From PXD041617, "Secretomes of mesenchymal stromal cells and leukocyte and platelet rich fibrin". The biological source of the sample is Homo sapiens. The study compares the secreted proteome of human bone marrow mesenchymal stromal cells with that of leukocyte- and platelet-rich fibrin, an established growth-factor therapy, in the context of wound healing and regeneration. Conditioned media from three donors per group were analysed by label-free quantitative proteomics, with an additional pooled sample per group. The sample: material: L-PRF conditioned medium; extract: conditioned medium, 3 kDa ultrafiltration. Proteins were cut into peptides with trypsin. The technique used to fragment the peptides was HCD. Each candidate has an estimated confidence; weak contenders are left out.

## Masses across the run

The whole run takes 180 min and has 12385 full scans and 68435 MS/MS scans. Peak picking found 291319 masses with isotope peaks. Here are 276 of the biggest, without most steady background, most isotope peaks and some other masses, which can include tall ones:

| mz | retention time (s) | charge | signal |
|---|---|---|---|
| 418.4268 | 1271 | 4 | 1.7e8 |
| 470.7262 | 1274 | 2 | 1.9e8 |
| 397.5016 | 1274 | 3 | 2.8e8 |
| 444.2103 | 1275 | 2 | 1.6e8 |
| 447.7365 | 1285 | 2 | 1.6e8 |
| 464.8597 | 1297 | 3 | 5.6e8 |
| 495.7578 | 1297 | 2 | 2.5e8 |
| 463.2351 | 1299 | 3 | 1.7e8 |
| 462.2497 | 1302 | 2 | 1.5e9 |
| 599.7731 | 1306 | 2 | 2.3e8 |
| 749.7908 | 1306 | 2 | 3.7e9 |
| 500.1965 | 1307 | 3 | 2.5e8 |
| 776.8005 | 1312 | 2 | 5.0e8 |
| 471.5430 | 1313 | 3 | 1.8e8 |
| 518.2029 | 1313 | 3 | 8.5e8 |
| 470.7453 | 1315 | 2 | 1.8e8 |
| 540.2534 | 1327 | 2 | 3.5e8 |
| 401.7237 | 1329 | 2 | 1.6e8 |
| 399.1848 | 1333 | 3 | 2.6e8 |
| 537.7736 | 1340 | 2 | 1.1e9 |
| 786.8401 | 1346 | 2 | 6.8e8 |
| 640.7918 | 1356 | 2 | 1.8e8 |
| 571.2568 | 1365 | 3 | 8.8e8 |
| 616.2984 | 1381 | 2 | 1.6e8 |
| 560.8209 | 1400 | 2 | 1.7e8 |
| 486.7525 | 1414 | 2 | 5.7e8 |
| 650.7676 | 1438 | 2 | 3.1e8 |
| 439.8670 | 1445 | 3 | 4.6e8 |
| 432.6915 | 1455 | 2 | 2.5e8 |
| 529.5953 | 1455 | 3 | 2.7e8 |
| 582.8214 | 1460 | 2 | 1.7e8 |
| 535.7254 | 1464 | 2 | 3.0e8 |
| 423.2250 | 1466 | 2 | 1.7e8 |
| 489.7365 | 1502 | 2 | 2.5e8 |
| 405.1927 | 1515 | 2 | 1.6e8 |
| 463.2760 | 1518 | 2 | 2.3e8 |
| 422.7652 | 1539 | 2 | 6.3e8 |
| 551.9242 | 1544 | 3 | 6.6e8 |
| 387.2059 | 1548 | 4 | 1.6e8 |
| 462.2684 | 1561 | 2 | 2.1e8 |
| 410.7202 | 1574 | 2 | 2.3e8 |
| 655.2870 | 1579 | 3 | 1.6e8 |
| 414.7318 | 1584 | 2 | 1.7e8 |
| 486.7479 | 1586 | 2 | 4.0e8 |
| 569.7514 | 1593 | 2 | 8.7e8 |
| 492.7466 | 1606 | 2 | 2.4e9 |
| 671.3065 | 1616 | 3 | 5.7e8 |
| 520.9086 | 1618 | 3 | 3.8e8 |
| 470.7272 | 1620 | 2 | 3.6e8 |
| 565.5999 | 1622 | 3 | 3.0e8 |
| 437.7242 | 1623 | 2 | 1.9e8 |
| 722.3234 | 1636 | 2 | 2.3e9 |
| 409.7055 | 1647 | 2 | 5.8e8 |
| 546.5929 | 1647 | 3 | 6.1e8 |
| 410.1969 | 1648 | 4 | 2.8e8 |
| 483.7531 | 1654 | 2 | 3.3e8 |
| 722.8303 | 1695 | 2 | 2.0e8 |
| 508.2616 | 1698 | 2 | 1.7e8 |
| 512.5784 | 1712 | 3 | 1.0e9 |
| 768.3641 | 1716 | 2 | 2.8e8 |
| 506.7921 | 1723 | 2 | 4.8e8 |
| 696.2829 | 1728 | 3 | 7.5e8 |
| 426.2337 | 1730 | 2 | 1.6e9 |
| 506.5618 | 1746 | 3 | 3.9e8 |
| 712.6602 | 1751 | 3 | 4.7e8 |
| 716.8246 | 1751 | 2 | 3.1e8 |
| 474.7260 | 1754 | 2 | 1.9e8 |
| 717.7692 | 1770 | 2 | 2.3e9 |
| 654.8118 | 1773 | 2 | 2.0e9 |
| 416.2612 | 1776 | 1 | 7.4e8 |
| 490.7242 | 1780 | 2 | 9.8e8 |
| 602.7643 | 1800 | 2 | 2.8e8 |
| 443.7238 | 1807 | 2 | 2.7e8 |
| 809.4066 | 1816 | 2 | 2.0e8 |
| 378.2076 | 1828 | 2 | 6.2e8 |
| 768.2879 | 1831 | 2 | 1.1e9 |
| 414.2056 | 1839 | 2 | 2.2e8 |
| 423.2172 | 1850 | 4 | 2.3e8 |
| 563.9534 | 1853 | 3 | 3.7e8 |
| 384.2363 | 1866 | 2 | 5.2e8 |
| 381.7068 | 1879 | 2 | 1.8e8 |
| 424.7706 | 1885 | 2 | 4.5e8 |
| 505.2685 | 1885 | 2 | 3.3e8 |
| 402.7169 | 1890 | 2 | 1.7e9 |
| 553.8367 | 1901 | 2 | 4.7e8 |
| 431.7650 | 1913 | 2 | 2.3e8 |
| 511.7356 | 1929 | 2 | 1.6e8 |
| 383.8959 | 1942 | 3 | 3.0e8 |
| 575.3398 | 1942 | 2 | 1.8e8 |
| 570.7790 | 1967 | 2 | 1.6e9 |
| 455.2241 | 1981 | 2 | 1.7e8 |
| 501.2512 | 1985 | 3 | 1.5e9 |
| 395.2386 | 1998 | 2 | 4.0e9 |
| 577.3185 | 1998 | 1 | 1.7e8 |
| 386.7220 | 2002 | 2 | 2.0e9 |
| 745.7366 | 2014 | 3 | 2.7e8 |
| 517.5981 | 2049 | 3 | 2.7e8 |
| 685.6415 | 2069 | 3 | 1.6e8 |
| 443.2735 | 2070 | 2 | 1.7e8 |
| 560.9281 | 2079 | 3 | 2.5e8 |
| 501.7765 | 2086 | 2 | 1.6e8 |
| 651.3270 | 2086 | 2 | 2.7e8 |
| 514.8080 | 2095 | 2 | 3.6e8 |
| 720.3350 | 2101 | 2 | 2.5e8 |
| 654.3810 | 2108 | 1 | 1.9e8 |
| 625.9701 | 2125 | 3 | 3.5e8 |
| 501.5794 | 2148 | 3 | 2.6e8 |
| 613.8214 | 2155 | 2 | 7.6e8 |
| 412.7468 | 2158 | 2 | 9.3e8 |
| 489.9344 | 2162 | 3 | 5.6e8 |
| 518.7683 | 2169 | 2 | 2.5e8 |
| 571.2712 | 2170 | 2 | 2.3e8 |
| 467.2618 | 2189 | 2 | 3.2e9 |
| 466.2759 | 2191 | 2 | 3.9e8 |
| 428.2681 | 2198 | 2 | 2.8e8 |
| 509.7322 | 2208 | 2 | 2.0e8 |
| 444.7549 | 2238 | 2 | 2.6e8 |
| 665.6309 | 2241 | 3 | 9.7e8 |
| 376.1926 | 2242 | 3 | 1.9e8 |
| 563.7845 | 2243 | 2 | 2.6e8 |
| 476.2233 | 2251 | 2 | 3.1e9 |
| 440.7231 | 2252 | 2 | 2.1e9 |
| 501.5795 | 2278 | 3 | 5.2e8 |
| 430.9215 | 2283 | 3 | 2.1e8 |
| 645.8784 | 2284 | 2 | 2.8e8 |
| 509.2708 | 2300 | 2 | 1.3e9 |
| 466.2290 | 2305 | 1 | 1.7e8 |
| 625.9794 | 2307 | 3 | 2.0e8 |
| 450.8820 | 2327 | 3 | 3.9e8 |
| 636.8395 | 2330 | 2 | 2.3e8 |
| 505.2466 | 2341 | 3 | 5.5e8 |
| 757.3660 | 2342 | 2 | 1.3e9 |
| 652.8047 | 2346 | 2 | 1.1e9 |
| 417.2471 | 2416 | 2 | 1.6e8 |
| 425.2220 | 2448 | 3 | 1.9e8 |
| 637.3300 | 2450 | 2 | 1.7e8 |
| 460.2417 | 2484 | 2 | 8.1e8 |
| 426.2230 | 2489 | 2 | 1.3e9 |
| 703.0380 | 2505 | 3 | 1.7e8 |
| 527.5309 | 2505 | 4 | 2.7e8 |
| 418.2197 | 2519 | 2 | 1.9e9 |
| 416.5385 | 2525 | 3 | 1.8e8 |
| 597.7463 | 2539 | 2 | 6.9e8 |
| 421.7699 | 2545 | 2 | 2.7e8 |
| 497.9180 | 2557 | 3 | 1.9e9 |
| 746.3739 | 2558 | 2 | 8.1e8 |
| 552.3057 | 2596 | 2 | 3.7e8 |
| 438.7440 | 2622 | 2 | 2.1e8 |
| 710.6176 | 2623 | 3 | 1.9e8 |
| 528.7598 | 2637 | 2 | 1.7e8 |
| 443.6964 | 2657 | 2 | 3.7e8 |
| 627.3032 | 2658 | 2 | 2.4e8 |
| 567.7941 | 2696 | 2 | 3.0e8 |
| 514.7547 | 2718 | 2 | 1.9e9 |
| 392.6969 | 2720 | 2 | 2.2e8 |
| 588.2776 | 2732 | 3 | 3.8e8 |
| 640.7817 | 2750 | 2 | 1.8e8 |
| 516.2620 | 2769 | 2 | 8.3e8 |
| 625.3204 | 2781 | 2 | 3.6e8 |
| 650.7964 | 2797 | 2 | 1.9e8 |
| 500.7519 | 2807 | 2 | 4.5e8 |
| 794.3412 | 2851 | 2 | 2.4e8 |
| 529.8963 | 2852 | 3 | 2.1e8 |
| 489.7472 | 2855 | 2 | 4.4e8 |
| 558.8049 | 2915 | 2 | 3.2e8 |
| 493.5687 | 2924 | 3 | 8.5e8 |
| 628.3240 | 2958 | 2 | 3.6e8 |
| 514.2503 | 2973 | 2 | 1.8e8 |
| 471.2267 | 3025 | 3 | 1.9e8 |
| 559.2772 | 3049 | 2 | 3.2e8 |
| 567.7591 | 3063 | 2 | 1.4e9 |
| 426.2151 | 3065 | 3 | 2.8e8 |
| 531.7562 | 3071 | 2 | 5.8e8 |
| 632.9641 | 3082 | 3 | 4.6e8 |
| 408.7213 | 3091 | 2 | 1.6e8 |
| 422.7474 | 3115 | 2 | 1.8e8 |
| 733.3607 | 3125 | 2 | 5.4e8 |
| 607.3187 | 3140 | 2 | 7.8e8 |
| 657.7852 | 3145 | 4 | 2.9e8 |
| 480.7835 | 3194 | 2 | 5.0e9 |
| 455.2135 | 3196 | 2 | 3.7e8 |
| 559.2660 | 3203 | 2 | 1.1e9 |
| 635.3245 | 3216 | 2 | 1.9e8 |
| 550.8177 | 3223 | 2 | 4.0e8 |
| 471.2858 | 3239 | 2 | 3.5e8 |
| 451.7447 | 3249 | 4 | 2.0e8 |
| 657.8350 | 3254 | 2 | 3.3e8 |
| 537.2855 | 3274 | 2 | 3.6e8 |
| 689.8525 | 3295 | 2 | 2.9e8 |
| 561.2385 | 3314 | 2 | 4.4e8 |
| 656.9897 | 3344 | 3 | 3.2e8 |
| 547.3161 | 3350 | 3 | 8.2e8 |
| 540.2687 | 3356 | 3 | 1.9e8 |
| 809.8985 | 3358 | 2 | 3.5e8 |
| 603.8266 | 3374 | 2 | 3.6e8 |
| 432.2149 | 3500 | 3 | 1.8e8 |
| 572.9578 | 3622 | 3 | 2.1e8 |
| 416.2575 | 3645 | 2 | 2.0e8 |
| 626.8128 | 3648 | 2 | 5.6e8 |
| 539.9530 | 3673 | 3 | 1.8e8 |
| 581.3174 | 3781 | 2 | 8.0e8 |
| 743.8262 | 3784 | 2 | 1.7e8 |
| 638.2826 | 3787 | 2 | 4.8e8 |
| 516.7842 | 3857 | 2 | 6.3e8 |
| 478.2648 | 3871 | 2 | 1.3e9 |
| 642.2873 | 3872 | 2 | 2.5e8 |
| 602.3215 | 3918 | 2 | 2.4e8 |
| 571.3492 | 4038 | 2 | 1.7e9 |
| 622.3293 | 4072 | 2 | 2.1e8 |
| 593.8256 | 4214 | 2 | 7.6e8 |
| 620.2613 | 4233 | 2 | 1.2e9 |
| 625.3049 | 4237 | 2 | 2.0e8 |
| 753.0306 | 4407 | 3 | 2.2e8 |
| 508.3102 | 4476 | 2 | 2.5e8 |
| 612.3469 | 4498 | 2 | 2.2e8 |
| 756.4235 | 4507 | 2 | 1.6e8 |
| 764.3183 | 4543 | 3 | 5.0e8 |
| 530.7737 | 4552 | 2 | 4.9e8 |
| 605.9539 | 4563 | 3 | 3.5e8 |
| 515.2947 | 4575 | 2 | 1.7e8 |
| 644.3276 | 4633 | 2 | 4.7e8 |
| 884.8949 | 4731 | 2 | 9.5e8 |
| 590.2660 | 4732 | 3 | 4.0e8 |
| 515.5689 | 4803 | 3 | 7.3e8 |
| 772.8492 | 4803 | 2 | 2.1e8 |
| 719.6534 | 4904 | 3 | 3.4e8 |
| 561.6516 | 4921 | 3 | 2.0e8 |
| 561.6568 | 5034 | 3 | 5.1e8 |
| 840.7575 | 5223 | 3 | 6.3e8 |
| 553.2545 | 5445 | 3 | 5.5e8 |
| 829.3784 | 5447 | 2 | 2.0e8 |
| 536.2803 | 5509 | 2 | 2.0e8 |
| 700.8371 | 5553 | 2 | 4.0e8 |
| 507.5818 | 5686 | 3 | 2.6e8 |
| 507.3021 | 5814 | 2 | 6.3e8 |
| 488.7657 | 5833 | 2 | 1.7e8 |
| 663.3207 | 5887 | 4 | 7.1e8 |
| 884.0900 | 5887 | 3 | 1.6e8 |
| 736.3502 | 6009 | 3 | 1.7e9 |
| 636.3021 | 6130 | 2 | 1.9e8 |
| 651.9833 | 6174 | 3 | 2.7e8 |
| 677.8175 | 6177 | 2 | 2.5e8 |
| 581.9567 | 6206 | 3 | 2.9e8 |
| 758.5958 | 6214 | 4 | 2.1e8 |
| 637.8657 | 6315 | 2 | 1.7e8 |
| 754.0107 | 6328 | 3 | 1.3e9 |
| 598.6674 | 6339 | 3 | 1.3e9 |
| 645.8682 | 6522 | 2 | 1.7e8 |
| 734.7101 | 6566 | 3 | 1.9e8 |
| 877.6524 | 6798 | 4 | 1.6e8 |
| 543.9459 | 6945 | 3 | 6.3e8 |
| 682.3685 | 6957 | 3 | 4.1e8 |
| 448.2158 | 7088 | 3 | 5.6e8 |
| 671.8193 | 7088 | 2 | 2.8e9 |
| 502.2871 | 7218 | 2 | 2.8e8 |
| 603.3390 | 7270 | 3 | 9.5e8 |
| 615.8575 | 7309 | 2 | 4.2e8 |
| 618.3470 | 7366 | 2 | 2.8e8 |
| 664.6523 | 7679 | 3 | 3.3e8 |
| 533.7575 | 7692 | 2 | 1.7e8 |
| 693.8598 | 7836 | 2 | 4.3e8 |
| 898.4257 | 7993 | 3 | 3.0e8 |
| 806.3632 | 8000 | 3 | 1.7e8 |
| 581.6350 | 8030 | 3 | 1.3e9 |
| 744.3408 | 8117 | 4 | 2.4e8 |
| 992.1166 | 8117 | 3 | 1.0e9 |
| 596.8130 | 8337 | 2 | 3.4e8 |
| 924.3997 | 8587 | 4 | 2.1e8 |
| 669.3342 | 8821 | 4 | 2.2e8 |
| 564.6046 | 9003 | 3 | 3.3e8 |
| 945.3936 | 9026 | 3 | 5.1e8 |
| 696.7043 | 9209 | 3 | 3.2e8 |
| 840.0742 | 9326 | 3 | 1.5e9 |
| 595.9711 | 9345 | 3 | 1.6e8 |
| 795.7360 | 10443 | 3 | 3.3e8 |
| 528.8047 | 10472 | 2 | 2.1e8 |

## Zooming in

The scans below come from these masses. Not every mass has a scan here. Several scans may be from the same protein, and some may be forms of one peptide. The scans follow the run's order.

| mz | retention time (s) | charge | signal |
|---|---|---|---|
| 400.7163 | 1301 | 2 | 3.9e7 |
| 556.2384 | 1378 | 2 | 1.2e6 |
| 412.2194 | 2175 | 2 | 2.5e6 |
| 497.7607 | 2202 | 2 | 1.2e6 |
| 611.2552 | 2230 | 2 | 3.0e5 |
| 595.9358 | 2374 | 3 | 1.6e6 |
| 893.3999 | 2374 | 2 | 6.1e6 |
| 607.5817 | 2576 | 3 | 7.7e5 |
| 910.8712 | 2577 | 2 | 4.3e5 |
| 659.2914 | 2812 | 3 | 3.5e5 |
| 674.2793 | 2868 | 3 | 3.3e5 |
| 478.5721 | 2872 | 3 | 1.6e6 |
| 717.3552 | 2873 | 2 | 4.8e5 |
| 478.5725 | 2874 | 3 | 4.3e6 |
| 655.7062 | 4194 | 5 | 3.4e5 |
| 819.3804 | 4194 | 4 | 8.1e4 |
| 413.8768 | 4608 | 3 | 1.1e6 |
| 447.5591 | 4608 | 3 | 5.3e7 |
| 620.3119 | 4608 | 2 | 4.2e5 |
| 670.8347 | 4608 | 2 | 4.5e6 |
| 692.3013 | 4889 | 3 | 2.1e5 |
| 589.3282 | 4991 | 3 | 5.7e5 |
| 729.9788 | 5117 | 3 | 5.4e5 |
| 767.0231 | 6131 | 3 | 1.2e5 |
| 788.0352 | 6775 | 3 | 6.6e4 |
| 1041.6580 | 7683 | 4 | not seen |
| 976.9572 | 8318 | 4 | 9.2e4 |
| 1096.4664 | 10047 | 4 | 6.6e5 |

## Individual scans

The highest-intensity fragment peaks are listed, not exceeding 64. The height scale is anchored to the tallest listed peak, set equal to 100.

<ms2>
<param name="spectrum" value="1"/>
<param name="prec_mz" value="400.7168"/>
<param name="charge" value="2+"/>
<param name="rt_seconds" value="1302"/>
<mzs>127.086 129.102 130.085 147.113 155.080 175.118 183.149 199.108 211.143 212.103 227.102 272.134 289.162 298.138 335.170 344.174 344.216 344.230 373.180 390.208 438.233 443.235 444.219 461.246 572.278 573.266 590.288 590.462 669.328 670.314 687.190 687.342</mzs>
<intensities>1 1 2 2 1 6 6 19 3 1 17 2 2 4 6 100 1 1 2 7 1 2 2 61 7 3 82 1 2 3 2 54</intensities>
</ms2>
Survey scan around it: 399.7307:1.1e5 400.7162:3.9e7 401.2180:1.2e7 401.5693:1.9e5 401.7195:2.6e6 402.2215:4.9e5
Plausible peptides:
#1 IPEATNR (near certain)
Protein: Antithrombin-III (SERPINC1, P01008)
Fragment matches: y1 (175.118), a2 (183.149), int(PE-CO) (199.108), b2 (211.143), int(PE) (227.102), y2-NH3 (272.134), y2 (289.162), int(PEA) (298.138), y6-H2O 2+ (335.170), y6 2+ (344.174), y3-NH3 (373.180), y3 (390.208), y4-H2O (443.235), y4-NH3 (444.219), y4 (461.246), y5-H2O (572.278), y5-NH3 (573.266), y5 (590.288), y6-H2O (669.328), y6-NH3 (670.314), y6 (687.342)

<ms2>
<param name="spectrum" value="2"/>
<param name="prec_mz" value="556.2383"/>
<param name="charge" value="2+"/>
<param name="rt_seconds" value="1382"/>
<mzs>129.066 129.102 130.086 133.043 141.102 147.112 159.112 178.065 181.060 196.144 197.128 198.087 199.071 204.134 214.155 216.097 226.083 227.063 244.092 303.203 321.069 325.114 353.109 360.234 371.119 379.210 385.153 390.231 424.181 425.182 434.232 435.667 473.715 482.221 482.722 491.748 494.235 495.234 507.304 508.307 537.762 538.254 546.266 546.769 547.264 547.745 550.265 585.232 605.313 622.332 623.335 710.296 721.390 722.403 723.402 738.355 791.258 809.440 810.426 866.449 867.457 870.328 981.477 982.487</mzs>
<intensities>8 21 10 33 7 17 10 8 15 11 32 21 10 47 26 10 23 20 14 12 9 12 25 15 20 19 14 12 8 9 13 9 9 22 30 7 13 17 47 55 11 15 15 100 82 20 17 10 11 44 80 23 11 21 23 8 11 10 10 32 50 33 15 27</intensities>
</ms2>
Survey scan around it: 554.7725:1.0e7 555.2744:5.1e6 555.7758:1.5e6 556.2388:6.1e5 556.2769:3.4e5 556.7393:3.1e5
Plausible peptides:
#1 QLC(+57.02)C(+57.02)C(+57.02)SVGK (near certain)
Protein: Latent-transforming growth factor beta-binding protein 1 (LTBP1, Q14766) (or a close relative)
Fragment matches: y1-H2O (129.102), y1-NH3 (130.086), Imm-C(cam) (133.043), y1 (147.112), y2 (204.134), a2 (214.155), y3 (303.203), b3-NH3 (385.153), y4 (390.231), y7 2+ (435.667), y5 (550.265), y6 (710.296), b6-H2O (791.258), y7 (870.328)

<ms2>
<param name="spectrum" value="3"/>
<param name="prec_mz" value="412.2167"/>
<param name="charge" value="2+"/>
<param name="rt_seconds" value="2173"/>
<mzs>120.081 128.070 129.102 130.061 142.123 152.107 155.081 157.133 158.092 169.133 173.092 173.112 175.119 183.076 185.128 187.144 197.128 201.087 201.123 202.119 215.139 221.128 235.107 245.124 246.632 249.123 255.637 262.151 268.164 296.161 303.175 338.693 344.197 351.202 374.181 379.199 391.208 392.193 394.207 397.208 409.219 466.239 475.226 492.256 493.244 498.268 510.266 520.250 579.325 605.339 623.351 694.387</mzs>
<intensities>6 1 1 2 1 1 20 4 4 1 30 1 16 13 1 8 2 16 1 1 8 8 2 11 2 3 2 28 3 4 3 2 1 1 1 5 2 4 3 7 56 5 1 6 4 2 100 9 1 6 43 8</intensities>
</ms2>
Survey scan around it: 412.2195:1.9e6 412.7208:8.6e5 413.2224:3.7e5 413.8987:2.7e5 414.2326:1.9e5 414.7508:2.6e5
Plausible peptides:
#1 EALTFSR (very likely)
Protein: Latent-transforming growth factor beta-binding protein 1 (LTBP1, Q14766)
Fragment matches: Imm-F (120.081), int(AL-CO) (157.133), y1-NH3 (158.092), a2 (173.092), y1 (175.119), b2-H2O (183.076), int(AL) (185.128), int(LT-CO) (187.144), int(LT-H2O) (197.128), b2 (201.087), int(LT) (215.139), int(TF-CO) (221.128), int(FS) (235.107), y2-NH3 (245.124), y4-H2O 2+ (246.632), int(TF) (249.123), y4 2+ (255.637), y2 (262.151), b3-H2O (296.161), y5-H2O 2+ (303.175), y6-H2O 2+ (338.693), y3-H2O (391.208), y3-NH3 (392.193), b4-H2O (397.208), y3 (409.219), y4-H2O (492.256), y4-NH3 (493.244), y4 (510.266), y5-H2O (605.339), y5 (623.351), y6 (694.387)

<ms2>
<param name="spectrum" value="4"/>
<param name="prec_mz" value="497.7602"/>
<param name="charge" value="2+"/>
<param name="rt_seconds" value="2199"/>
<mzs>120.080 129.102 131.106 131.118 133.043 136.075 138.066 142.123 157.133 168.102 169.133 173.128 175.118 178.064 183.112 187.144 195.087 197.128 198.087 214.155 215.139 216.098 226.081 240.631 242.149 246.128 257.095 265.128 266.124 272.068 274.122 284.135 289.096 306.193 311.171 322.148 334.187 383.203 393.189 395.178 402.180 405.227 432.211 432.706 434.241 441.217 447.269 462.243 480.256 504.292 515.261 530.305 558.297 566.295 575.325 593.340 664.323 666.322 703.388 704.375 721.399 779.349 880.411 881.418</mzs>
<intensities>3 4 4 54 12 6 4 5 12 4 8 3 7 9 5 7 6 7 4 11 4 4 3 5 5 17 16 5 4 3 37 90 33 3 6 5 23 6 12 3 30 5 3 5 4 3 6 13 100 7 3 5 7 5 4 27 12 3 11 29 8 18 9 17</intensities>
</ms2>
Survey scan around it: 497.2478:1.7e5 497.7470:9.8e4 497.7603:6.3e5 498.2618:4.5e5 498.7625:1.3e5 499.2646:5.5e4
Plausible peptides:
#1 LC(+57.02)QIPVHGA (near certain)
Protein: Latent-transforming growth factor beta-binding protein 1 (LTBP1, Q14766)
Fragment matches: Imm-C(cam) (133.043), int(PV-CO) (169.133), int(HG) (195.087), int(PV) (197.128), int(QI-CO) (214.155), y5 2+ (240.631), int(QI) (242.149), a2 (246.128), y3-H2O (266.124), b2 (274.122), y3 (284.135), int(C(+57.02)Q) (289.096), int(PVH) (334.187), y4 (383.203), b3 (402.180), y8-NH3 2+ (432.706), y8 2+ (441.217), int(IPVH) (447.269), y5 (480.256), b4 (515.261), y6 (593.340), y7-NH3 (704.375), y7 (721.399)

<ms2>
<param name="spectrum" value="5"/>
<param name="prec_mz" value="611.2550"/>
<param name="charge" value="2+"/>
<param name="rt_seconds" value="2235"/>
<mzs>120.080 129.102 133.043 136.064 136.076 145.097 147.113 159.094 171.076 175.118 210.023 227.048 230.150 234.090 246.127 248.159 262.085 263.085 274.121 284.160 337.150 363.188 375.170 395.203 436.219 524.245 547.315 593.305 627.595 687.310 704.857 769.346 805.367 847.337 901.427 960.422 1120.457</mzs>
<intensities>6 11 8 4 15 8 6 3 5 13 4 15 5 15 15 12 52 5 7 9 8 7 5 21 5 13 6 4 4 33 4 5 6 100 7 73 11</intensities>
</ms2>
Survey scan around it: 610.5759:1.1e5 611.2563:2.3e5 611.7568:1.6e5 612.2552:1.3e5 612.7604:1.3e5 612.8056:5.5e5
Plausible peptides:
#1 TC(+57.02)IC(+57.02)YEGYR (near certain)
Protein: Latent-transforming growth factor beta-binding protein 1 (LTBP1, Q14766)
Fragment matches: Imm-C(cam) (133.043), Imm-Y (136.076), y1 (175.118), a2 (234.090), int(C(+57.02)I-CO) (246.127), b2 (262.085), int(C(+57.02)I) (274.121), b3 (375.170), y3 (395.203), y4 (524.245), y5 (687.310), y6 (847.337), y7 (960.422), y8 (1120.457)

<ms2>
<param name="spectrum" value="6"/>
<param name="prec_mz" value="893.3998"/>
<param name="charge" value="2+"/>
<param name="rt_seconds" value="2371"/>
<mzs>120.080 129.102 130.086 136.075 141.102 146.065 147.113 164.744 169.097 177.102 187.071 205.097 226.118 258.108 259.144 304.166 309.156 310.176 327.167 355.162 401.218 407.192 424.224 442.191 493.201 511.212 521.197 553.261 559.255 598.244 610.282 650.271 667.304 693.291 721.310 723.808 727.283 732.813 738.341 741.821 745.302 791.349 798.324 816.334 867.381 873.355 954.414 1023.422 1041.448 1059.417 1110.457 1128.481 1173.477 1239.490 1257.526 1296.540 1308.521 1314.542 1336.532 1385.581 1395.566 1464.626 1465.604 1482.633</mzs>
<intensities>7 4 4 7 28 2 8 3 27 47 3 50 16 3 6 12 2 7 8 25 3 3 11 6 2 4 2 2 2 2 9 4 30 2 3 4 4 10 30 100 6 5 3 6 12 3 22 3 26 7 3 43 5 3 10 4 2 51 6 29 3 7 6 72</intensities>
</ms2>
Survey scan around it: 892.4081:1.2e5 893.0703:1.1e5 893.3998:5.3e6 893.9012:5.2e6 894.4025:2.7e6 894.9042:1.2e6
Plausible peptides:
#1 GFVPAGESSSEAGGENYK (near certain)
Protein: Latent-transforming growth factor beta-binding protein 1 (LTBP1, Q14766)
Fragment matches: Imm-F (120.080), y1-H2O (129.102), y1-NH3 (130.086), Imm-Y (136.075), int(PA-CO) (141.102), y1 (147.113), int(PA) (169.097), a2 (177.102), int(GE) (187.071), b2 (205.097), int(PAG) (226.118), int(AGE) (258.108), b3 (304.166), y2 (310.176), int(PAGE) (355.162), b4 (401.218), y3-NH3 (407.192), int(PAGES) (442.191), y4 (553.261), y5 (610.282), y6 (667.304), y14 2+ (693.291), y7-NH3 (721.310), y15-H2O 2+ (732.813), y7 (738.341), y15 2+ (741.821), y16 2+ (791.349), y8 (867.381), y9 (954.414), y10 (1041.448), y11 (1128.481), y12 (1257.526), y13-H2O (1296.540), y13 (1314.542), y14 (1385.581), y15-H2O (1464.626), y15-NH3 (1465.604), y15 (1482.633)

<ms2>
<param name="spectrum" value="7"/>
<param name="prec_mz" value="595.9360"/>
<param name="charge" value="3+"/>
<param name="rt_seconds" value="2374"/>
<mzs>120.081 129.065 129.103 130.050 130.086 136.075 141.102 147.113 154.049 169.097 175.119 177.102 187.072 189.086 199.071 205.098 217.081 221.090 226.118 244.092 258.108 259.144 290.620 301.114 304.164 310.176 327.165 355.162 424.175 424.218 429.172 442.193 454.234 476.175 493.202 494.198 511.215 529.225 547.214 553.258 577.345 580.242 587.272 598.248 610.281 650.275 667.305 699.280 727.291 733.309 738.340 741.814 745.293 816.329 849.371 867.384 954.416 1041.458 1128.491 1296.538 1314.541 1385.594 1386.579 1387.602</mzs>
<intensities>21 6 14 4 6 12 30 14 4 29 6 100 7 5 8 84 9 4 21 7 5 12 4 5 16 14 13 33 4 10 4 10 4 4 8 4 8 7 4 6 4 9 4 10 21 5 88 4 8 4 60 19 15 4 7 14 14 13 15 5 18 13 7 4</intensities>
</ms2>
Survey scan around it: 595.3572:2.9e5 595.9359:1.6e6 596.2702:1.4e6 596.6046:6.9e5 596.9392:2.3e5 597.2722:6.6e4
Same neutral mass as scan 6, in a different charge state and at about the same time. Recurring here: that scan's y7, y8, y9, y10, y11, y13, y14 and y15 2+.
Plausible peptides:
#1 GFVPAGESSSEAGGENYK (near certain)
Protein: Latent-transforming growth factor beta-binding protein 1 (LTBP1, Q14766)
Fragment matches: Imm-F (120.081), int(AG) (129.065), y1-H2O (129.103), y1-NH3 (130.086), Imm-Y (136.075), int(PA-CO) (141.102), y1 (147.113), int(PA) (169.097), a2 (177.102), int(GE) (187.072), int(ES-CO) (189.086), int(ES-H2O) (199.071), b2 (205.098), int(ES) (217.081), int(PAG) (226.118), int(EN) (244.092), int(AGE) (258.108), int(GEN) (301.114), b3 (304.164), y2 (310.176), int(PAGE) (355.162), y3 (424.218), int(PAGES) (442.193), int(PAGESS) (529.225), y4 (553.258), y5 (610.281), y6-NH3 (650.275), y6 (667.305), y15-NH3 2+ (733.309), y7 (738.340), y15 2+ (741.814), y8-H2O (849.371), y8 (867.384), y9 (954.416), y10 (1041.458), y11 (1128.491), y13-H2O (1296.538), y13 (1314.541), y14 (1385.594)

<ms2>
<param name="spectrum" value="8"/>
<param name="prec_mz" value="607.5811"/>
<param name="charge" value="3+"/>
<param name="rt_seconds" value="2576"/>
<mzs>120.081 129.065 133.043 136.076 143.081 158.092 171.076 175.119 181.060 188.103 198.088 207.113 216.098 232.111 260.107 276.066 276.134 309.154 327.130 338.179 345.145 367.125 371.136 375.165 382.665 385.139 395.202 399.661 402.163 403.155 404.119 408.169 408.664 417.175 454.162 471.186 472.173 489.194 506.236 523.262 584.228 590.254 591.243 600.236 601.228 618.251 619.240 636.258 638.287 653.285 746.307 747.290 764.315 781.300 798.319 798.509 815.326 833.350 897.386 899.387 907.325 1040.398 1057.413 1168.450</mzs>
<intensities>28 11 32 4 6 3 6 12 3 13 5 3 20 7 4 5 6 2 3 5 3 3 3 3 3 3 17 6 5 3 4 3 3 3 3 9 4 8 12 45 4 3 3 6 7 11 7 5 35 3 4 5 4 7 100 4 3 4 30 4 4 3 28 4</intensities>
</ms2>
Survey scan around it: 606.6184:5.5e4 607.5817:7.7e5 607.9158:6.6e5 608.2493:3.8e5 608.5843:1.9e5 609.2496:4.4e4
Plausible peptides:
#1 NTEGSFQC(+57.02)VC(+57.02)DQGYR (near certain)
Protein: Latent-transforming growth factor beta-binding protein 1 (LTBP1, Q14766)
Fragment matches: Imm-F (120.081), Imm-C(cam) (133.043), Imm-Y (136.076), y1-NH3 (158.092), y1 (175.119), a2 (188.103), b2-H2O (198.088), b2 (216.098), int(C(+57.02)V-CO) (232.111), int(C(+57.02)V) (260.107), int(C(+57.02)D) (276.066), int(FQ) (276.134), b3-H2O (327.130), y2 (338.179), b3 (345.145), b4-NH3 (385.139), y3 (395.202), y6 2+ (399.661), b4 (402.163), b5-H2O (471.186), b5-NH3 (472.173), b5 (489.194), y4-NH3 (506.236), y4 (523.262), y9-H2O 2+ (584.228), b6-H2O (618.251), b6-NH3 (619.240), b6 (636.258), y5 (638.287), b7-H2O (746.307), b7-NH3 (747.290), b7 (764.315), y6-NH3 (781.300), y6 (798.319), y7 (897.386), b8-NH3 (907.325), y8-NH3 (1040.398), y8 (1057.413), y9-NH3 (1168.450)

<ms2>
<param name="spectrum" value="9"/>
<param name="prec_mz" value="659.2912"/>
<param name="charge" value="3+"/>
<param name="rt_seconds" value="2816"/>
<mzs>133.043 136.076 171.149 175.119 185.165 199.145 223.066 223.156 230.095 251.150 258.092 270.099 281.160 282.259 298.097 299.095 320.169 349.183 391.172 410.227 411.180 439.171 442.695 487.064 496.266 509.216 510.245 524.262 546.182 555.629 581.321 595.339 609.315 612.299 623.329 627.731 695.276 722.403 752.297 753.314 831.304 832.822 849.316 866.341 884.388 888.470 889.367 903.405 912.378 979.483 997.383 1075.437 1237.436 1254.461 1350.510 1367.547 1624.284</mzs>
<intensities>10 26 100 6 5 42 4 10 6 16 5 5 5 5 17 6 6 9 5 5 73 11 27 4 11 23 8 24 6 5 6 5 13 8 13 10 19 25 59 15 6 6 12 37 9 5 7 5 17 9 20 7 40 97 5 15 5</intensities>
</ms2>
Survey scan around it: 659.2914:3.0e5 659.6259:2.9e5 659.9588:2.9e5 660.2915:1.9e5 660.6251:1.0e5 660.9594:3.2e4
Plausible peptides:
#1 VVIC(+57.02)HLPC(+57.02)MNGGQ(+0.98)C(+57.02)SSR (near certain)
Protein: Latent-transforming growth factor beta-binding protein 1 (LTBP1, Q14766)
Fragment matches: Imm-C(cam) (133.043), a2 (171.149), y1 (175.119), b2 (199.145), int(HL-CO) (223.156), int(PC(+57.02)-CO) (230.095), int(HL) (251.150), int(PC(+57.02)) (258.092), int(C(+57.02)H) (298.097), y3 (349.183), b7 2+ (410.227), int(IC(+57.02)H) (411.180), y4 (509.216), int(VIC(+57.02)H) (510.245), int(IC(+57.02)HL) (524.262), a5 (581.321), b5 (609.315), y11 2+ (627.731), y6 (695.276), b6 (722.403), y7 (752.297), y14 2+ (832.822), y8-NH3 (849.316), y8 (866.341), y15 2+ (889.367), b8 (979.483), y9 (997.383), y11-NH3 (1237.436), y11 (1254.461), y12-NH3 (1350.510), y12 (1367.547)

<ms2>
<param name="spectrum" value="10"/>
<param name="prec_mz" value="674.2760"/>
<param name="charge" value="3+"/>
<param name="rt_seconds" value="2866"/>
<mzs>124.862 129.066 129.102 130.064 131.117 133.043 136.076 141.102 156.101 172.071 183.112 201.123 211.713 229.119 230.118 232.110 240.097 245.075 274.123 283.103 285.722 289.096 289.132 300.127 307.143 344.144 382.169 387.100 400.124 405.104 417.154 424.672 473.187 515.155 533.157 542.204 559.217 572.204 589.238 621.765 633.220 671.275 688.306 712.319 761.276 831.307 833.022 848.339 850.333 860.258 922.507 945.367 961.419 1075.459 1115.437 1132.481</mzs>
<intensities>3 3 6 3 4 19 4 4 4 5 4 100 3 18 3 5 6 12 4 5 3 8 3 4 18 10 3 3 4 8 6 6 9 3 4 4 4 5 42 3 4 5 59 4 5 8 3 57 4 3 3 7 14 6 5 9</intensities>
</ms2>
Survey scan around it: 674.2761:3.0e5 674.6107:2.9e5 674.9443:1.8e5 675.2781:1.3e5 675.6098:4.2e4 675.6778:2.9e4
Plausible peptides:
#1 DIDEC(+57.02)QQGNLC(+57.02)VN(-17.03)GQC(+57.02)K (toss-up)
#2 DIDEC(+57.02)QQGNLC(+57.02)VNGQ(-17.03)C(+57.02)K (long shot)
Too few site-determining ions to place the modification firmly.
Protein: Latent-transforming growth factor beta-binding protein 1 (LTBP1, Q14766), if the peptide is right
Fragment matches, assuming the first: y1-H2O (129.102), Imm-C(cam) (133.043), int(GN) (172.071), a2 (201.123), b2 (229.119), int(DE) (245.075), int(LC(+57.02)) (274.123), int(N(-17.03)GQ) (283.103), int(C(+57.02)Q) (289.096), y2-H2O (289.132), int(QGN) (300.127), y2 (307.143), b3 (344.144), int(VN(-17.03)GQ) (382.169), int(DEC(+57.02)) (405.104), int(C(+57.02)QQ) (417.154), y7 2+ (424.672), b4 (473.187), y5 (589.238), b5 (633.220), y6-NH3 (671.275), y6 (688.306), b6 (761.276), y7-NH3 (831.307), y7 (848.339), y8 (961.419), y9 (1075.459), y10 (1132.481)

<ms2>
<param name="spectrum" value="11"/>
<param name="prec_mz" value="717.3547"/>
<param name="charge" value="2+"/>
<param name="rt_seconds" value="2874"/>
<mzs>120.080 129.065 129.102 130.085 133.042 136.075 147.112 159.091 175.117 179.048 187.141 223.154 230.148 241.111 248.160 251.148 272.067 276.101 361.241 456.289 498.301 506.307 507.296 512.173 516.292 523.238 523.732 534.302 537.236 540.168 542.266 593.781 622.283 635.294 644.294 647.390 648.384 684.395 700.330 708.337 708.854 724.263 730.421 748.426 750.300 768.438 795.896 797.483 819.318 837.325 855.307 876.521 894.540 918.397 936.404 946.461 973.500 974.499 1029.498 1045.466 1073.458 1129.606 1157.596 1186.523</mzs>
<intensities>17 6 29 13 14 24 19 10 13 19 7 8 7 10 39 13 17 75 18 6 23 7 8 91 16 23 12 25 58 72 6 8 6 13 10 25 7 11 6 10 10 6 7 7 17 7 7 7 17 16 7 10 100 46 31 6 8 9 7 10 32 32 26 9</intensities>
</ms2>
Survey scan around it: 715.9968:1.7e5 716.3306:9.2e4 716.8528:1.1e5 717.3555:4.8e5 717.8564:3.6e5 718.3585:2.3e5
Plausible peptides:
#1 (-17.03)-QC(+57.02)MHPLSVHLTK (near certain)
Protein: Latent-transforming growth factor beta-binding protein 1 (LTBP1, Q14766)
Fragment matches: y1-H2O (129.102), y1-NH3 (130.085), Imm-C(cam) (133.042), y1 (147.112), int(HL-CO) (223.154), y2-H2O (230.148), y2 (248.160), int(HL) (251.148), b2 (272.067), y3 (361.241), y4 (498.301), y9-H2O 2+ (507.296), a4 (512.173), y9 2+ (516.292), int(PLSVH) (534.302), b9 2+ (537.236), b4 (540.168), b10 2+ (593.781), b11-H2O 2+ (635.294), b11 2+ (644.294), y6 (684.395), parent-H2O 2+ (708.337), parent-NH3 2+ (708.854), b6 (750.300), y7 (797.483), b7-H2O (819.318), b7 (837.325), y8-H2O (876.521), y8 (894.540), b8-H2O (918.397), b8 (936.404), a9 (1045.466), b9 (1073.458), b10 (1186.523)

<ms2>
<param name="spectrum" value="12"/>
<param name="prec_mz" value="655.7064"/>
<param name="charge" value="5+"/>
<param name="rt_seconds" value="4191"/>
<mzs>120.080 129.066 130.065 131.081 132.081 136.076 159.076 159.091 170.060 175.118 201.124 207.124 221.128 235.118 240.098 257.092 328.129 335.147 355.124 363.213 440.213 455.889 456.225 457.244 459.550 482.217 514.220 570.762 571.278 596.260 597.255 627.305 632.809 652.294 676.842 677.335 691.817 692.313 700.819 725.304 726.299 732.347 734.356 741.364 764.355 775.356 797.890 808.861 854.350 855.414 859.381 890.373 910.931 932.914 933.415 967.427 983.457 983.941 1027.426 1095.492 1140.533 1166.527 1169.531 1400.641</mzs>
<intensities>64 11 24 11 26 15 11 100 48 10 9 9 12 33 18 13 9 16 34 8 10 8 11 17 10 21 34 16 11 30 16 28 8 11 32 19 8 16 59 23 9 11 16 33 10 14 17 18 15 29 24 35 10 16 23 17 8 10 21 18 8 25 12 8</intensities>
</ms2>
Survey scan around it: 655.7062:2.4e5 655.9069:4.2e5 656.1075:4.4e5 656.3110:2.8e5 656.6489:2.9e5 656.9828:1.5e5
Plausible peptides:
#1 WSAETPHKPQFTFTSEPHAQLEENFC(+57.02)R (near certain)
Protein: Hepatocyte growth factor-like protein (MST1, P26927)
Fragment matches: Imm-F (120.080), int(SA-CO) (131.081), int(SA) (159.076), Imm-W (159.091), y1 (175.118), int(PH-CO) (207.124), int(PH) (235.118), y2 (335.147), int(PHK) (363.213), y3 (482.217), y4 (596.260), y10 2+ (652.294), y11-H2O 2+ (691.817), y11-NH3 2+ (692.313), y11 2+ (700.819), y5 (725.304), y13 2+ (808.861), y6 (854.350), y14 2+ (859.381), y15 2+ (932.914), y15 2+ M+1 (933.415), y7 (967.427), y8 (1095.492), y9 (1166.527), y19 2+ (1169.531), y11 (1400.641)

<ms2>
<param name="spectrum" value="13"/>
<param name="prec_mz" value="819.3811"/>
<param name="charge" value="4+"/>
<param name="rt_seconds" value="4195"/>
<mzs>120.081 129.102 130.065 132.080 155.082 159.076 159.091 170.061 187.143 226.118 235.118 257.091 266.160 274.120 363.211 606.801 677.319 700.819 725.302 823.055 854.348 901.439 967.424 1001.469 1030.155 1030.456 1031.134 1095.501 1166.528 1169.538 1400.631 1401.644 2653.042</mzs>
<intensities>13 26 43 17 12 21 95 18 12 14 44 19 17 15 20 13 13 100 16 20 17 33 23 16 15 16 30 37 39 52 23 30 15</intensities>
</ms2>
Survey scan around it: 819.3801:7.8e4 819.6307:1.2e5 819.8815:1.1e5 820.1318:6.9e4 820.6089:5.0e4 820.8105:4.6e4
Same neutral mass as scan 12, in a different charge state and at about the same time. Shared peaks include scan 12's y5, y6, y7, y8, y9, y11, y11 2+ and y19 2+.
Plausible peptides:
#1 WSAETPHKPQFTFTSEPHAQLEENFC(+57.02)R (very likely)
Protein: Hepatocyte growth factor-like protein (MST1, P26927)
Fragment matches: Imm-F (120.081), int(SA) (159.076), Imm-W (159.091), int(PQ) (226.118), int(PH) (235.118), int(HK) (266.160), b2 (274.120), int(PHK) (363.211), y11 2+ (700.819), y5 (725.302), y6 (854.348), y7 (967.424), y26 3+ (1030.155), y8 (1095.501), y9 (1166.528), y19 2+ (1169.538), y11 (1400.631), y11 M+1 (1401.644)

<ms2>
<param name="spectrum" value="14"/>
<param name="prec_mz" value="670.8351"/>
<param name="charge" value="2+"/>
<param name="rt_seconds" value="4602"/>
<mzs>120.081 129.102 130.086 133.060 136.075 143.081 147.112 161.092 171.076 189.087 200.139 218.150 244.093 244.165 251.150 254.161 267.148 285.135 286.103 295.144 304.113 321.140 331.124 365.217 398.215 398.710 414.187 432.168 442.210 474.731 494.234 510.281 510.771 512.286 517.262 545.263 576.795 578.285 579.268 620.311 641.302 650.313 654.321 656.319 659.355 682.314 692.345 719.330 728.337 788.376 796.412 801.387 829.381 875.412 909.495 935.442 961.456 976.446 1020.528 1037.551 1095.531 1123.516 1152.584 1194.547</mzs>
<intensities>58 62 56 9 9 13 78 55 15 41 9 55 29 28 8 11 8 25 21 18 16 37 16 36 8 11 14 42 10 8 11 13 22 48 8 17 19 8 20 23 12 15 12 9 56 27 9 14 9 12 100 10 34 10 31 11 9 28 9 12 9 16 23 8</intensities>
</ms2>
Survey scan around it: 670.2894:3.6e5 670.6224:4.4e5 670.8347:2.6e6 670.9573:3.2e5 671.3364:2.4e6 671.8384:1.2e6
Plausible peptides:
#1 TSDQIHFFFAK (near certain)
Protein: Antithrombin-III (SERPINC1, P01008)
Fragment matches: Imm-F (120.081), y1-H2O (129.102), y1-NH3 (130.086), y1 (147.112), a2 (161.092), b2-H2O (171.076), b2 (189.087), y2-H2O (200.139), y2 (218.150), int(DQ) (244.093), int(IH) (251.150), int(FF-CO) (267.148), int(HF) (285.135), b3-H2O (286.103), int(FF) (295.144), b3 (304.113), int(SDQ) (331.124), y3 (365.217), int(IHF) (398.215), y6 2+ (398.710), b4 (432.168), int(FFF) (442.210), int(DQIH) (494.234), y8-NH3 2+ (510.771), y4 (512.286), y9 2+ (576.795), int(HFFF) (579.268), y10 2+ (620.311), a6 (654.321), y5 (659.355), b6 (682.314), y6 (796.412), a7 (801.387), b7 (829.381), y7 (909.495), b8 (976.446), y8-NH3 (1020.528), y8 (1037.551), b9 (1123.516), y9 (1152.584), b10 (1194.547)

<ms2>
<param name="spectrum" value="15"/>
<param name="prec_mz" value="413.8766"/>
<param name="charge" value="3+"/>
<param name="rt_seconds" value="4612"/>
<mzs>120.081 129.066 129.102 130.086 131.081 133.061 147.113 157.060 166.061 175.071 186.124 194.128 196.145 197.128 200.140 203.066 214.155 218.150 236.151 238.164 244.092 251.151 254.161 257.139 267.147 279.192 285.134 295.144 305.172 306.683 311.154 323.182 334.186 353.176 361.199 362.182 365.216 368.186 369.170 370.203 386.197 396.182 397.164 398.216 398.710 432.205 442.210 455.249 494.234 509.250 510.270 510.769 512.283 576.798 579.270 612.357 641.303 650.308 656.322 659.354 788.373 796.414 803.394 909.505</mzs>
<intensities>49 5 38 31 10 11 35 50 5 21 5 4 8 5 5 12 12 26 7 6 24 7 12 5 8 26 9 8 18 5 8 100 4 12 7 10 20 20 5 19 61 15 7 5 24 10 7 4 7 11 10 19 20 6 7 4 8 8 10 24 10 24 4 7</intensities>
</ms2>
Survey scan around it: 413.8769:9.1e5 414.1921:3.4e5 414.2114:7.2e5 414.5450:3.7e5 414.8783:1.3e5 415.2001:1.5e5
Relative to scan 14, the neutral mass is about 101.05 Da lighter. The two peak together, so the shorter may have broken off the longer in the ion source. Shared peaks include that scan's y2, y3, y4, y5, y6, y6 2+, y7 and y9 2+. Shifted by that mass: that scan's b3 to 203.066 (b2 here).
Plausible peptides:
#1 SDQIHFFFAK (near certain)
Protein: Antithrombin-III (SERPINC1, P01008)
Fragment matches: Imm-F (120.081), y1-H2O (129.102), y1-NH3 (130.086), y1 (147.113), a2 (175.071), y2-H2O (200.140), b2 (203.066), y2 (218.150), y3 (365.216), int(IHF) (398.216), y6 2+ (398.710), int(HFF) (432.205), int(FFF) (442.210), y7 2+ (455.249), int(DQIH) (494.234), y8-NH3 2+ (510.769), y4 (512.283), y9 2+ (576.798), int(HFFF) (579.270), y5 (659.354), y6 (796.414), y7 (909.505)

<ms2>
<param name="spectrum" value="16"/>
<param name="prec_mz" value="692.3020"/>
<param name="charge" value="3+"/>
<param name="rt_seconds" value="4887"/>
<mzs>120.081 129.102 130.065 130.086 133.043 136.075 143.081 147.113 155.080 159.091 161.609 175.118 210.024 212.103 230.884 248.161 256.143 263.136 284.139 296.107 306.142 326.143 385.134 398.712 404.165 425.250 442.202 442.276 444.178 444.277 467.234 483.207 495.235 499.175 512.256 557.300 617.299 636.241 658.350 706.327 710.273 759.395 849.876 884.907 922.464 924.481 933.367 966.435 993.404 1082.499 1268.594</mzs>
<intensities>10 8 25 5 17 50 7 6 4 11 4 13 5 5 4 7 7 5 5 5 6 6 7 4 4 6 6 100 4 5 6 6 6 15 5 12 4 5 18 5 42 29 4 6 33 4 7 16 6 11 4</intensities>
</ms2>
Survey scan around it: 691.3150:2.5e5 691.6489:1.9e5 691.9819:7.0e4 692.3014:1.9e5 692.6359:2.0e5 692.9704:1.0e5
Plausible peptides:
#1 NPDGDPGGPWC(+57.02)YTTDPAVR (near certain)
Protein: Hepatocyte growth factor-like protein (MST1, P26927)
Fragment matches: Imm-C(cam) (133.043), Imm-Y (136.075), int(PG) (155.080), Imm-W (159.091), y1 (175.118), b2 (212.103), int(PW-CO) (256.143), int(PW) (284.139), int(PDGD) (385.134), y4-NH3 (425.250), y4 (442.276), int(PGGPW) (495.235), b5 (499.175), y5 (557.300), y6 (658.350), b8 (710.273), y7 (759.395), y8 (922.464), b10 (993.404), y9 (1082.499)

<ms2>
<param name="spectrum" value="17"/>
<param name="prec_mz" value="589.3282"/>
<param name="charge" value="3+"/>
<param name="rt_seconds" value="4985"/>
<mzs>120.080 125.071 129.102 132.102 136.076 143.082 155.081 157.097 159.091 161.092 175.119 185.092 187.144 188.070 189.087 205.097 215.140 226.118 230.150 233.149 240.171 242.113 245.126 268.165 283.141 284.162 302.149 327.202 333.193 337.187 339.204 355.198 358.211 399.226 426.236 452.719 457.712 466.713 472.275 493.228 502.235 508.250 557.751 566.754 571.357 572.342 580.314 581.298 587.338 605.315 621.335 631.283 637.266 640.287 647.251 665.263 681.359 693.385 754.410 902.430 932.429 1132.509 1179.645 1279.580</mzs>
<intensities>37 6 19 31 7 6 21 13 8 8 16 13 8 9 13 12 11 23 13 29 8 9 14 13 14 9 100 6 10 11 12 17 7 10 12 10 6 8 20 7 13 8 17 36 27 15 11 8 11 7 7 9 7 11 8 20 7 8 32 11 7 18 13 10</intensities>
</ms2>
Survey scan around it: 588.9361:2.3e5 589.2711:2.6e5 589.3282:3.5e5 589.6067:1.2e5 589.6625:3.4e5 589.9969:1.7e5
Plausible peptides:
#1 TKLEPGQPQLSPGISTI (very likely)
Protein: Latent-transforming growth factor beta-binding protein 1 (LTBP1, Q14766)
Fragment matches: y1 (132.102), y2-H2O (215.140), b2 (230.150), y2 (233.149), b8 2+ (426.236), b4 (472.275), y6 (587.338), b7 (754.410), b11 (1179.645)

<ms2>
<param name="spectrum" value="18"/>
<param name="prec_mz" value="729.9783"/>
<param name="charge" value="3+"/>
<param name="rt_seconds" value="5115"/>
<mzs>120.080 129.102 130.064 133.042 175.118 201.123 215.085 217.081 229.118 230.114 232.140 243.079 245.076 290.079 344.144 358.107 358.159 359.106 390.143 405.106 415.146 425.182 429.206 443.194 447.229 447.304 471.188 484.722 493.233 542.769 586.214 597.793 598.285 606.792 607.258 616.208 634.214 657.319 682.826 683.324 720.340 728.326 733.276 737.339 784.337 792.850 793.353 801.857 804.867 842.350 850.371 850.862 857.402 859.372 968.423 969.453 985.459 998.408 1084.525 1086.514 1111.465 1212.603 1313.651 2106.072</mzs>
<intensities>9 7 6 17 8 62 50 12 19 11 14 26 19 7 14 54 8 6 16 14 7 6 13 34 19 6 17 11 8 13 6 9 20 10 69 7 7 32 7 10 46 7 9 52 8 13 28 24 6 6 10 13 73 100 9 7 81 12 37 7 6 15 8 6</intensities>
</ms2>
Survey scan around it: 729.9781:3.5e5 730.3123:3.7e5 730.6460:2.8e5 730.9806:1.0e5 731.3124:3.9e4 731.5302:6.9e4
Plausible peptides:
#1 C(+39.99)VDIDEC(+57.02)TQVQHLC(+57.02)SQGR (likely)
Protein: Latent-transforming growth factor beta-binding protein 1 (LTBP1, Q14766), if the peptide is right
Fragment matches: Imm-C(cam) (133.042), y1 (175.118), int(DI-CO) (201.123), a2 (215.085), int(DE-CO) (217.081), int(DI) (229.118), int(TQ) (230.114), y2 (232.140), b2 (243.079), int(DE) (245.076), int(EC(+57.02)) (290.079), int(DID) (344.144), b3 (358.107), int(IDE) (358.159), int(C(+57.02)TQ) (390.143), int(DEC(+57.02)) (405.106), y7 2+ (429.206), a4 (443.194), y4 (447.229), b4 (471.188), y8-NH3 2+ (484.722), y8 2+ (493.233), y9 2+ (542.769), b5 (586.214), y10-H2O 2+ (597.793), y10-NH3 2+ (598.285), y10 2+ (606.792), y5 (607.258), y11 2+ (657.319), y6 (720.340), y12-H2O 2+ (728.326), y12 2+ (737.339), y13-H2O 2+ (792.850), y13-NH3 2+ (793.353), y13 2+ (801.857), y14-H2O 2+ (850.371), y14-NH3 2+ (850.862), y7 (857.402), y14 2+ (859.372), y8-NH3 (968.423), y8 (985.459), b17-H2O 2+ (998.408), y9 (1084.525), y10 (1212.603), y11 (1313.651)

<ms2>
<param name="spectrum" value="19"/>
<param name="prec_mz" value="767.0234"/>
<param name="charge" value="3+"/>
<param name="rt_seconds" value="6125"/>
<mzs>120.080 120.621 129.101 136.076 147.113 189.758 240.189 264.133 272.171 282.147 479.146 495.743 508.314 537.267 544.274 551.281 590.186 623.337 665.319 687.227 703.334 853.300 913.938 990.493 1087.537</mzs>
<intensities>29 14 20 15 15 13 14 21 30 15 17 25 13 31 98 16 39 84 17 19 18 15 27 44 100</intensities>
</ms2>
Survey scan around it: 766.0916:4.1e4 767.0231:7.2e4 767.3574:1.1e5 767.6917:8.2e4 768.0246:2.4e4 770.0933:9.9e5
Plausible peptides:
#1 C(+57.02)ADDQPPSILDPPDQVQFEK (very likely)
Protein: Hepatocyte growth factor-like protein (MST1, P26927)
Fragment matches: Imm-F (120.080), y1-H2O (129.101), y1 (147.113), y8 2+ (495.743), int(PPSIL) (508.314), int(PPDQV) (537.267), y9 2+ (544.274), y4 (551.281), b5 (590.186), int(PPSILD) (623.337), int(PPDQVQ) (665.319), b6 (687.227), b8-H2O (853.300), y8 (990.493), y9 (1087.537)

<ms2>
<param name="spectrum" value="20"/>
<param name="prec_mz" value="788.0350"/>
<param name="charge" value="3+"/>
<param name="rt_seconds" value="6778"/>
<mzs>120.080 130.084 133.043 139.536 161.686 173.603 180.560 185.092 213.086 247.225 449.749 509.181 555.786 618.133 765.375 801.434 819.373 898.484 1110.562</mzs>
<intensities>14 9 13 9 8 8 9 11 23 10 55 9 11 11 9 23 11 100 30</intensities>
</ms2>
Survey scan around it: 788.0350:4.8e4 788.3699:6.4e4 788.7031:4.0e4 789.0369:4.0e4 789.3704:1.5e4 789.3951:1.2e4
Plausible peptides:
#1 GFGPDPTFSSC(+57.02)VPDPPVISEEK (toss-up)
Protein: Latent-transforming growth factor beta-binding protein 1 (LTBP1, Q14766), if the peptide is right
Fragment matches: Imm-F (120.080), y1-NH3 (130.084), Imm-C(cam) (133.043), int(PD-CO) (185.092), int(PD) (213.086), y8 2+ (449.749), y10 2+ (555.786), y7 (801.434), b8 (819.373), y8 (898.484), y10 (1110.562)

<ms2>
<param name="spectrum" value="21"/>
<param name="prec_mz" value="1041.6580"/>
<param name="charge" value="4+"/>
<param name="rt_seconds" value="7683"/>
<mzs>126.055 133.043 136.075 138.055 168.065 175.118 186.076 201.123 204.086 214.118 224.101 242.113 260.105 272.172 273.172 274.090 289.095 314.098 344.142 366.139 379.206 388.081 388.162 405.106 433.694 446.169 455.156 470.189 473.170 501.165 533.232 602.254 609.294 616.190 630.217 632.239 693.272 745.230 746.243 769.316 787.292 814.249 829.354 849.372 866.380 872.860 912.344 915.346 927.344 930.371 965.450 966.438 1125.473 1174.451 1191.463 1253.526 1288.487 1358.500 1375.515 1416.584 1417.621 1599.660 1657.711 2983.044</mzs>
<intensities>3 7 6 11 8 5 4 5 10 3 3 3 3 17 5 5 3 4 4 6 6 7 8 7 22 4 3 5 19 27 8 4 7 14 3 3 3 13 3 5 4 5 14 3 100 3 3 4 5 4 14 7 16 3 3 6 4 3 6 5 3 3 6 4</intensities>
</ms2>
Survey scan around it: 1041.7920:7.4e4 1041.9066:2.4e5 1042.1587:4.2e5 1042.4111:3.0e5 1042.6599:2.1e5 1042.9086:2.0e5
Plausible peptides:
#1 C(+39.99)EDIDEC(+57.02)LNPSTC(+57.02)PDEQC(+57.02)VNSPGSYQC(+57.02)VPC(+57.02)TEGFR (toss-up)
Protein: Latent-transforming growth factor beta-binding protein 1 (LTBP1, Q14766), if the peptide is right
Fragment matches: Imm-C(cam) (133.043), Imm-Y (136.075), y1 (175.118), int(VN) (214.118), int(SPG-H2O) (224.101), int(SPG) (242.113), int(C(+57.02)V) (260.105), int(QC(+57.02)) (289.095), int(DID) (344.142), y3 (379.206), b3 (388.081), int(C(+57.02)LN) (388.162), int(DEC(+57.02)) (405.106), y7 2+ (433.694), int(PSTC(+57.02)) (446.169), int(PDEQ) (470.189), a4 (473.170), b4 (501.165), int(PGSYQ) (533.232), y5 (609.294), b5 (616.190), int(PDEQC(+57.02)) (630.217), b6 (745.230), y6 (769.316), y14 2+ (829.354), y7 (866.380), y15 2+ (872.860), y8 (965.450), y9 (1125.473), y10 (1253.526), y11 (1416.584), y14 (1657.711)

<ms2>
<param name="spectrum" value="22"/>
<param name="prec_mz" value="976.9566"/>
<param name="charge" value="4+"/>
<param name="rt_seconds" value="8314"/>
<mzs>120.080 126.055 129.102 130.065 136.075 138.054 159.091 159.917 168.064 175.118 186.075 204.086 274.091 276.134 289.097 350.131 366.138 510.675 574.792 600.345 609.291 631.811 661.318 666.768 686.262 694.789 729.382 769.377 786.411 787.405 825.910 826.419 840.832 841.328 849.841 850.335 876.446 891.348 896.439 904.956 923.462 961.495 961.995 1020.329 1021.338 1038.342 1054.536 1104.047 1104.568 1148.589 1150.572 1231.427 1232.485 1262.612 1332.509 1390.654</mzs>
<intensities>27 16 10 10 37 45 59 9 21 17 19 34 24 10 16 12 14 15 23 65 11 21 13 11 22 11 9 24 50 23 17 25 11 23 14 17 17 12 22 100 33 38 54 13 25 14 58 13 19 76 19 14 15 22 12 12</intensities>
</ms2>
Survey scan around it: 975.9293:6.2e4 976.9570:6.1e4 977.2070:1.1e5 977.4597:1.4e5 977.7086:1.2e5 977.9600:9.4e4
Plausible peptides:
#1 QC(+57.02)FSSC(+57.02)HMPLTGYEVWLGTLFQNPQHGEPSLQR (near certain)
Protein: Hepatocyte growth factor-like protein (MST1, P26927)
Fragment matches: Imm-F (120.080), Imm-Y (136.075), Imm-W (159.091), y1 (175.118), int(FQ) (276.134), b2 (289.097), int(GYE) (350.131), b8-H2O 2+ (510.675), y10 2+ (574.792), y5 (600.345), y11 2+ (631.811), int(PLTGYE) (661.318), b11-NH3 2+ (666.768), b12-H2O 2+ (694.789), y6 (729.382), y13 2+ (769.377), y7 (786.411), y14 2+ (825.910), y14 2+ M+1 (826.419), b14-H2O 2+ (840.832), b14-NH3 2+ (841.328), b14 2+ (849.841), b14 2+ M+1 (850.335), y15 2+ (876.446), y16-NH3 2+ (896.439), y16 2+ (904.956), y8 (923.462), y17 2+ (961.495), y17 2+ M+1 (961.995), b8-H2O (1020.329), b8-NH3 (1021.338), b8 (1038.342), y18 2+ (1054.536), y10 (1148.589), y11 (1262.612), b11-NH3 (1332.509)

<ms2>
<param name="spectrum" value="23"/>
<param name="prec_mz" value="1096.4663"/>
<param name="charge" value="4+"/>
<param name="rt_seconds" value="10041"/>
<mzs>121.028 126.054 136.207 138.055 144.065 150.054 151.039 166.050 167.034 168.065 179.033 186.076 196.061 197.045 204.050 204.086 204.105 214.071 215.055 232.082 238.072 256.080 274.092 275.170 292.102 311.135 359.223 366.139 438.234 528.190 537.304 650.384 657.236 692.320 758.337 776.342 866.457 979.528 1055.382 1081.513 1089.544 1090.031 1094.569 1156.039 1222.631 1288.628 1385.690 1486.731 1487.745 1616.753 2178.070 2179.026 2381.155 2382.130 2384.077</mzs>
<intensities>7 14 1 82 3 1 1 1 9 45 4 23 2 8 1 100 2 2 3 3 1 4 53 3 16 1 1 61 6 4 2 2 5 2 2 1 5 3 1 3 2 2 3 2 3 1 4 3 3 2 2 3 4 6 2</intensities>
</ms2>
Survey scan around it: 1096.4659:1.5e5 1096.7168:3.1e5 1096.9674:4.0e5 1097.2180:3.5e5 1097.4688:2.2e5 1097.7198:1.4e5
Plausible peptides:
#1 SLTFN(+2204.77)ETYQDISELVYGAK (very likely)
Protein: Antithrombin-III (SERPINC1, P01008)
Fragment matches: HexNAc fragment oxonium (138.055), HexNAc fragment oxonium (144.065), HexNAc-2H2O oxonium (168.065), HexNAc-H2O oxonium (186.076), HexNAc oxonium (204.086), NeuAc-H2O oxonium (274.092), y3 (275.170), NeuAc oxonium (292.102), HexHexNAc oxonium (366.139), y4 (438.234), Hex2HexNAc oxonium (528.190), y5 (537.304), y6 (650.384), HexHexNAcNeuAc oxonium (657.236), b6 (692.320), b7-NH3 (776.342), y8 (866.457), y9 (979.528), Y0 2+ (1089.544), y10 (1094.569), y11 (1222.631), y12 (1385.690), y13 (1486.731), y13 M+1 (1487.745), Y0 (2178.070), Y1 (2381.155)

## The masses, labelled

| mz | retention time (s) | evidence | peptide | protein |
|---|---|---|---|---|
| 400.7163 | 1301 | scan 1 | IPEATNR | SERPINC1 |
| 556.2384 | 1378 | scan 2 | QLC(+57.02)C(+57.02)C(+57.02)SVGK | LTBP1 (or a close relative) |
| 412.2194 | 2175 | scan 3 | EALTFSR | LTBP1 |
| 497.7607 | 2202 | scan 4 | LC(+57.02)QIPVHGA | LTBP1 |
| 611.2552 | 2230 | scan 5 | TC(+57.02)IC(+57.02)YEGYR | LTBP1 |
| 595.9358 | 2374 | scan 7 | GFVPAGESSSEAGGENYK | LTBP1 |
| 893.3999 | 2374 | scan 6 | GFVPAGESSSEAGGENYK | LTBP1 |
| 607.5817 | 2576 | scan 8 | NTEGSFQC(+57.02)VC(+57.02)DQGYR | LTBP1 |
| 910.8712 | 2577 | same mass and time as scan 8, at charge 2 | NTEGSFQC(+57.02)VC(+57.02)DQGYR | LTBP1 |
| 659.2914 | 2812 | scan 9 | VVIC(+57.02)HLPC(+57.02)MNGGQ(+0.98)C(+57.02)SSR | LTBP1 |
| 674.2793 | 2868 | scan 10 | DIDEC(+57.02)QQGNLC(+57.02)VN(-17.03)GQC(+57.02)K (only a guess) | LTBP1, if the peptide is right |
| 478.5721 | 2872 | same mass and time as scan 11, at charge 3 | (-17.03)-QC(+57.02)MHPLSVHLTK | LTBP1 |
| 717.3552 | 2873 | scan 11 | (-17.03)-QC(+57.02)MHPLSVHLTK | LTBP1 |
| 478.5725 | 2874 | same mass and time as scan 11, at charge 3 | (-17.03)-QC(+57.02)MHPLSVHLTK | LTBP1 |
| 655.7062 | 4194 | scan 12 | WSAETPHKPQFTFTSEPHAQLEENFC(+57.02)R | MST1 |
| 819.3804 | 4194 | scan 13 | WSAETPHKPQFTFTSEPHAQLEENFC(+57.02)R | MST1 |
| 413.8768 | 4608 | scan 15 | SDQIHFFFAK | SERPINC1 |
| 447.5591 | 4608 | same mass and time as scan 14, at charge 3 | TSDQIHFFFAK | SERPINC1 |
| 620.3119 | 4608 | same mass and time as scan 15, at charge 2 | SDQIHFFFAK | SERPINC1 |
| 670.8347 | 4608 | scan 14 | TSDQIHFFFAK | SERPINC1 |
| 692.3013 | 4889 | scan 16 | NPDGDPGGPWC(+57.02)YTTDPAVR | MST1 |
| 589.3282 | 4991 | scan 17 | TKLEPGQPQLSPGISTI | LTBP1 |
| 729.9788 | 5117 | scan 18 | C(+39.99)VDIDEC(+57.02)TQVQHLC(+57.02)SQGR (uncertain) | LTBP1, if the peptide is right |
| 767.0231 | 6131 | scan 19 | C(+57.02)ADDQPPSILDPPDQVQFEK | MST1 |
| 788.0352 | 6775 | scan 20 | GFGPDPTFSSC(+57.02)VPDPPVISEEK (uncertain) | LTBP1, if the peptide is right |
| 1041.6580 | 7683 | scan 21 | C(+39.99)EDIDEC(+57.02)LNPSTC(+57.02)PDEQC(+57.02)VNSPGSYQC(+57.02)VPC(+57.02)TEGFR (only a guess) | LTBP1, if the peptide is right |
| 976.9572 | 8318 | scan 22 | QC(+57.02)FSSC(+57.02)HMPLTGYEVWLGTLFQNPQHGEPSLQR | MST1 |
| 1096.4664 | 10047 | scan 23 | SLTFN(+2204.77)ETYQDISELVYGAK | SERPINC1 |

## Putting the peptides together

- Scans 1, 14, 15 and 23: 4 peptides of Antithrombin-III (SERPINC1, P01008). These scans cover residues 72-78, 147-157 and 183-201 of its 464 residues.
- Scans 2, 3, 4, 5, 6, 7, 8, 9, 11 and 17: 9 peptides of Latent-transforming growth factor beta-binding protein 1 (LTBP1, Q14766). These scans cover residues 400-416, 429-437, 688-708, 782-788, 816-832, 897-905, 1137-1151 and 1406-1423 of its 1721 residues. 1 of the peptides could also come from a close relative. Scans 10, 18, 20 and 21 may belong here too.
- Scans 12, 13, 16, 19 and 22: 4 peptides of Hepatocyte growth factor-like protein (MST1, P26927). These scans cover residues 159-177, 394-420, 448-467 and 522-554 of its 711 residues.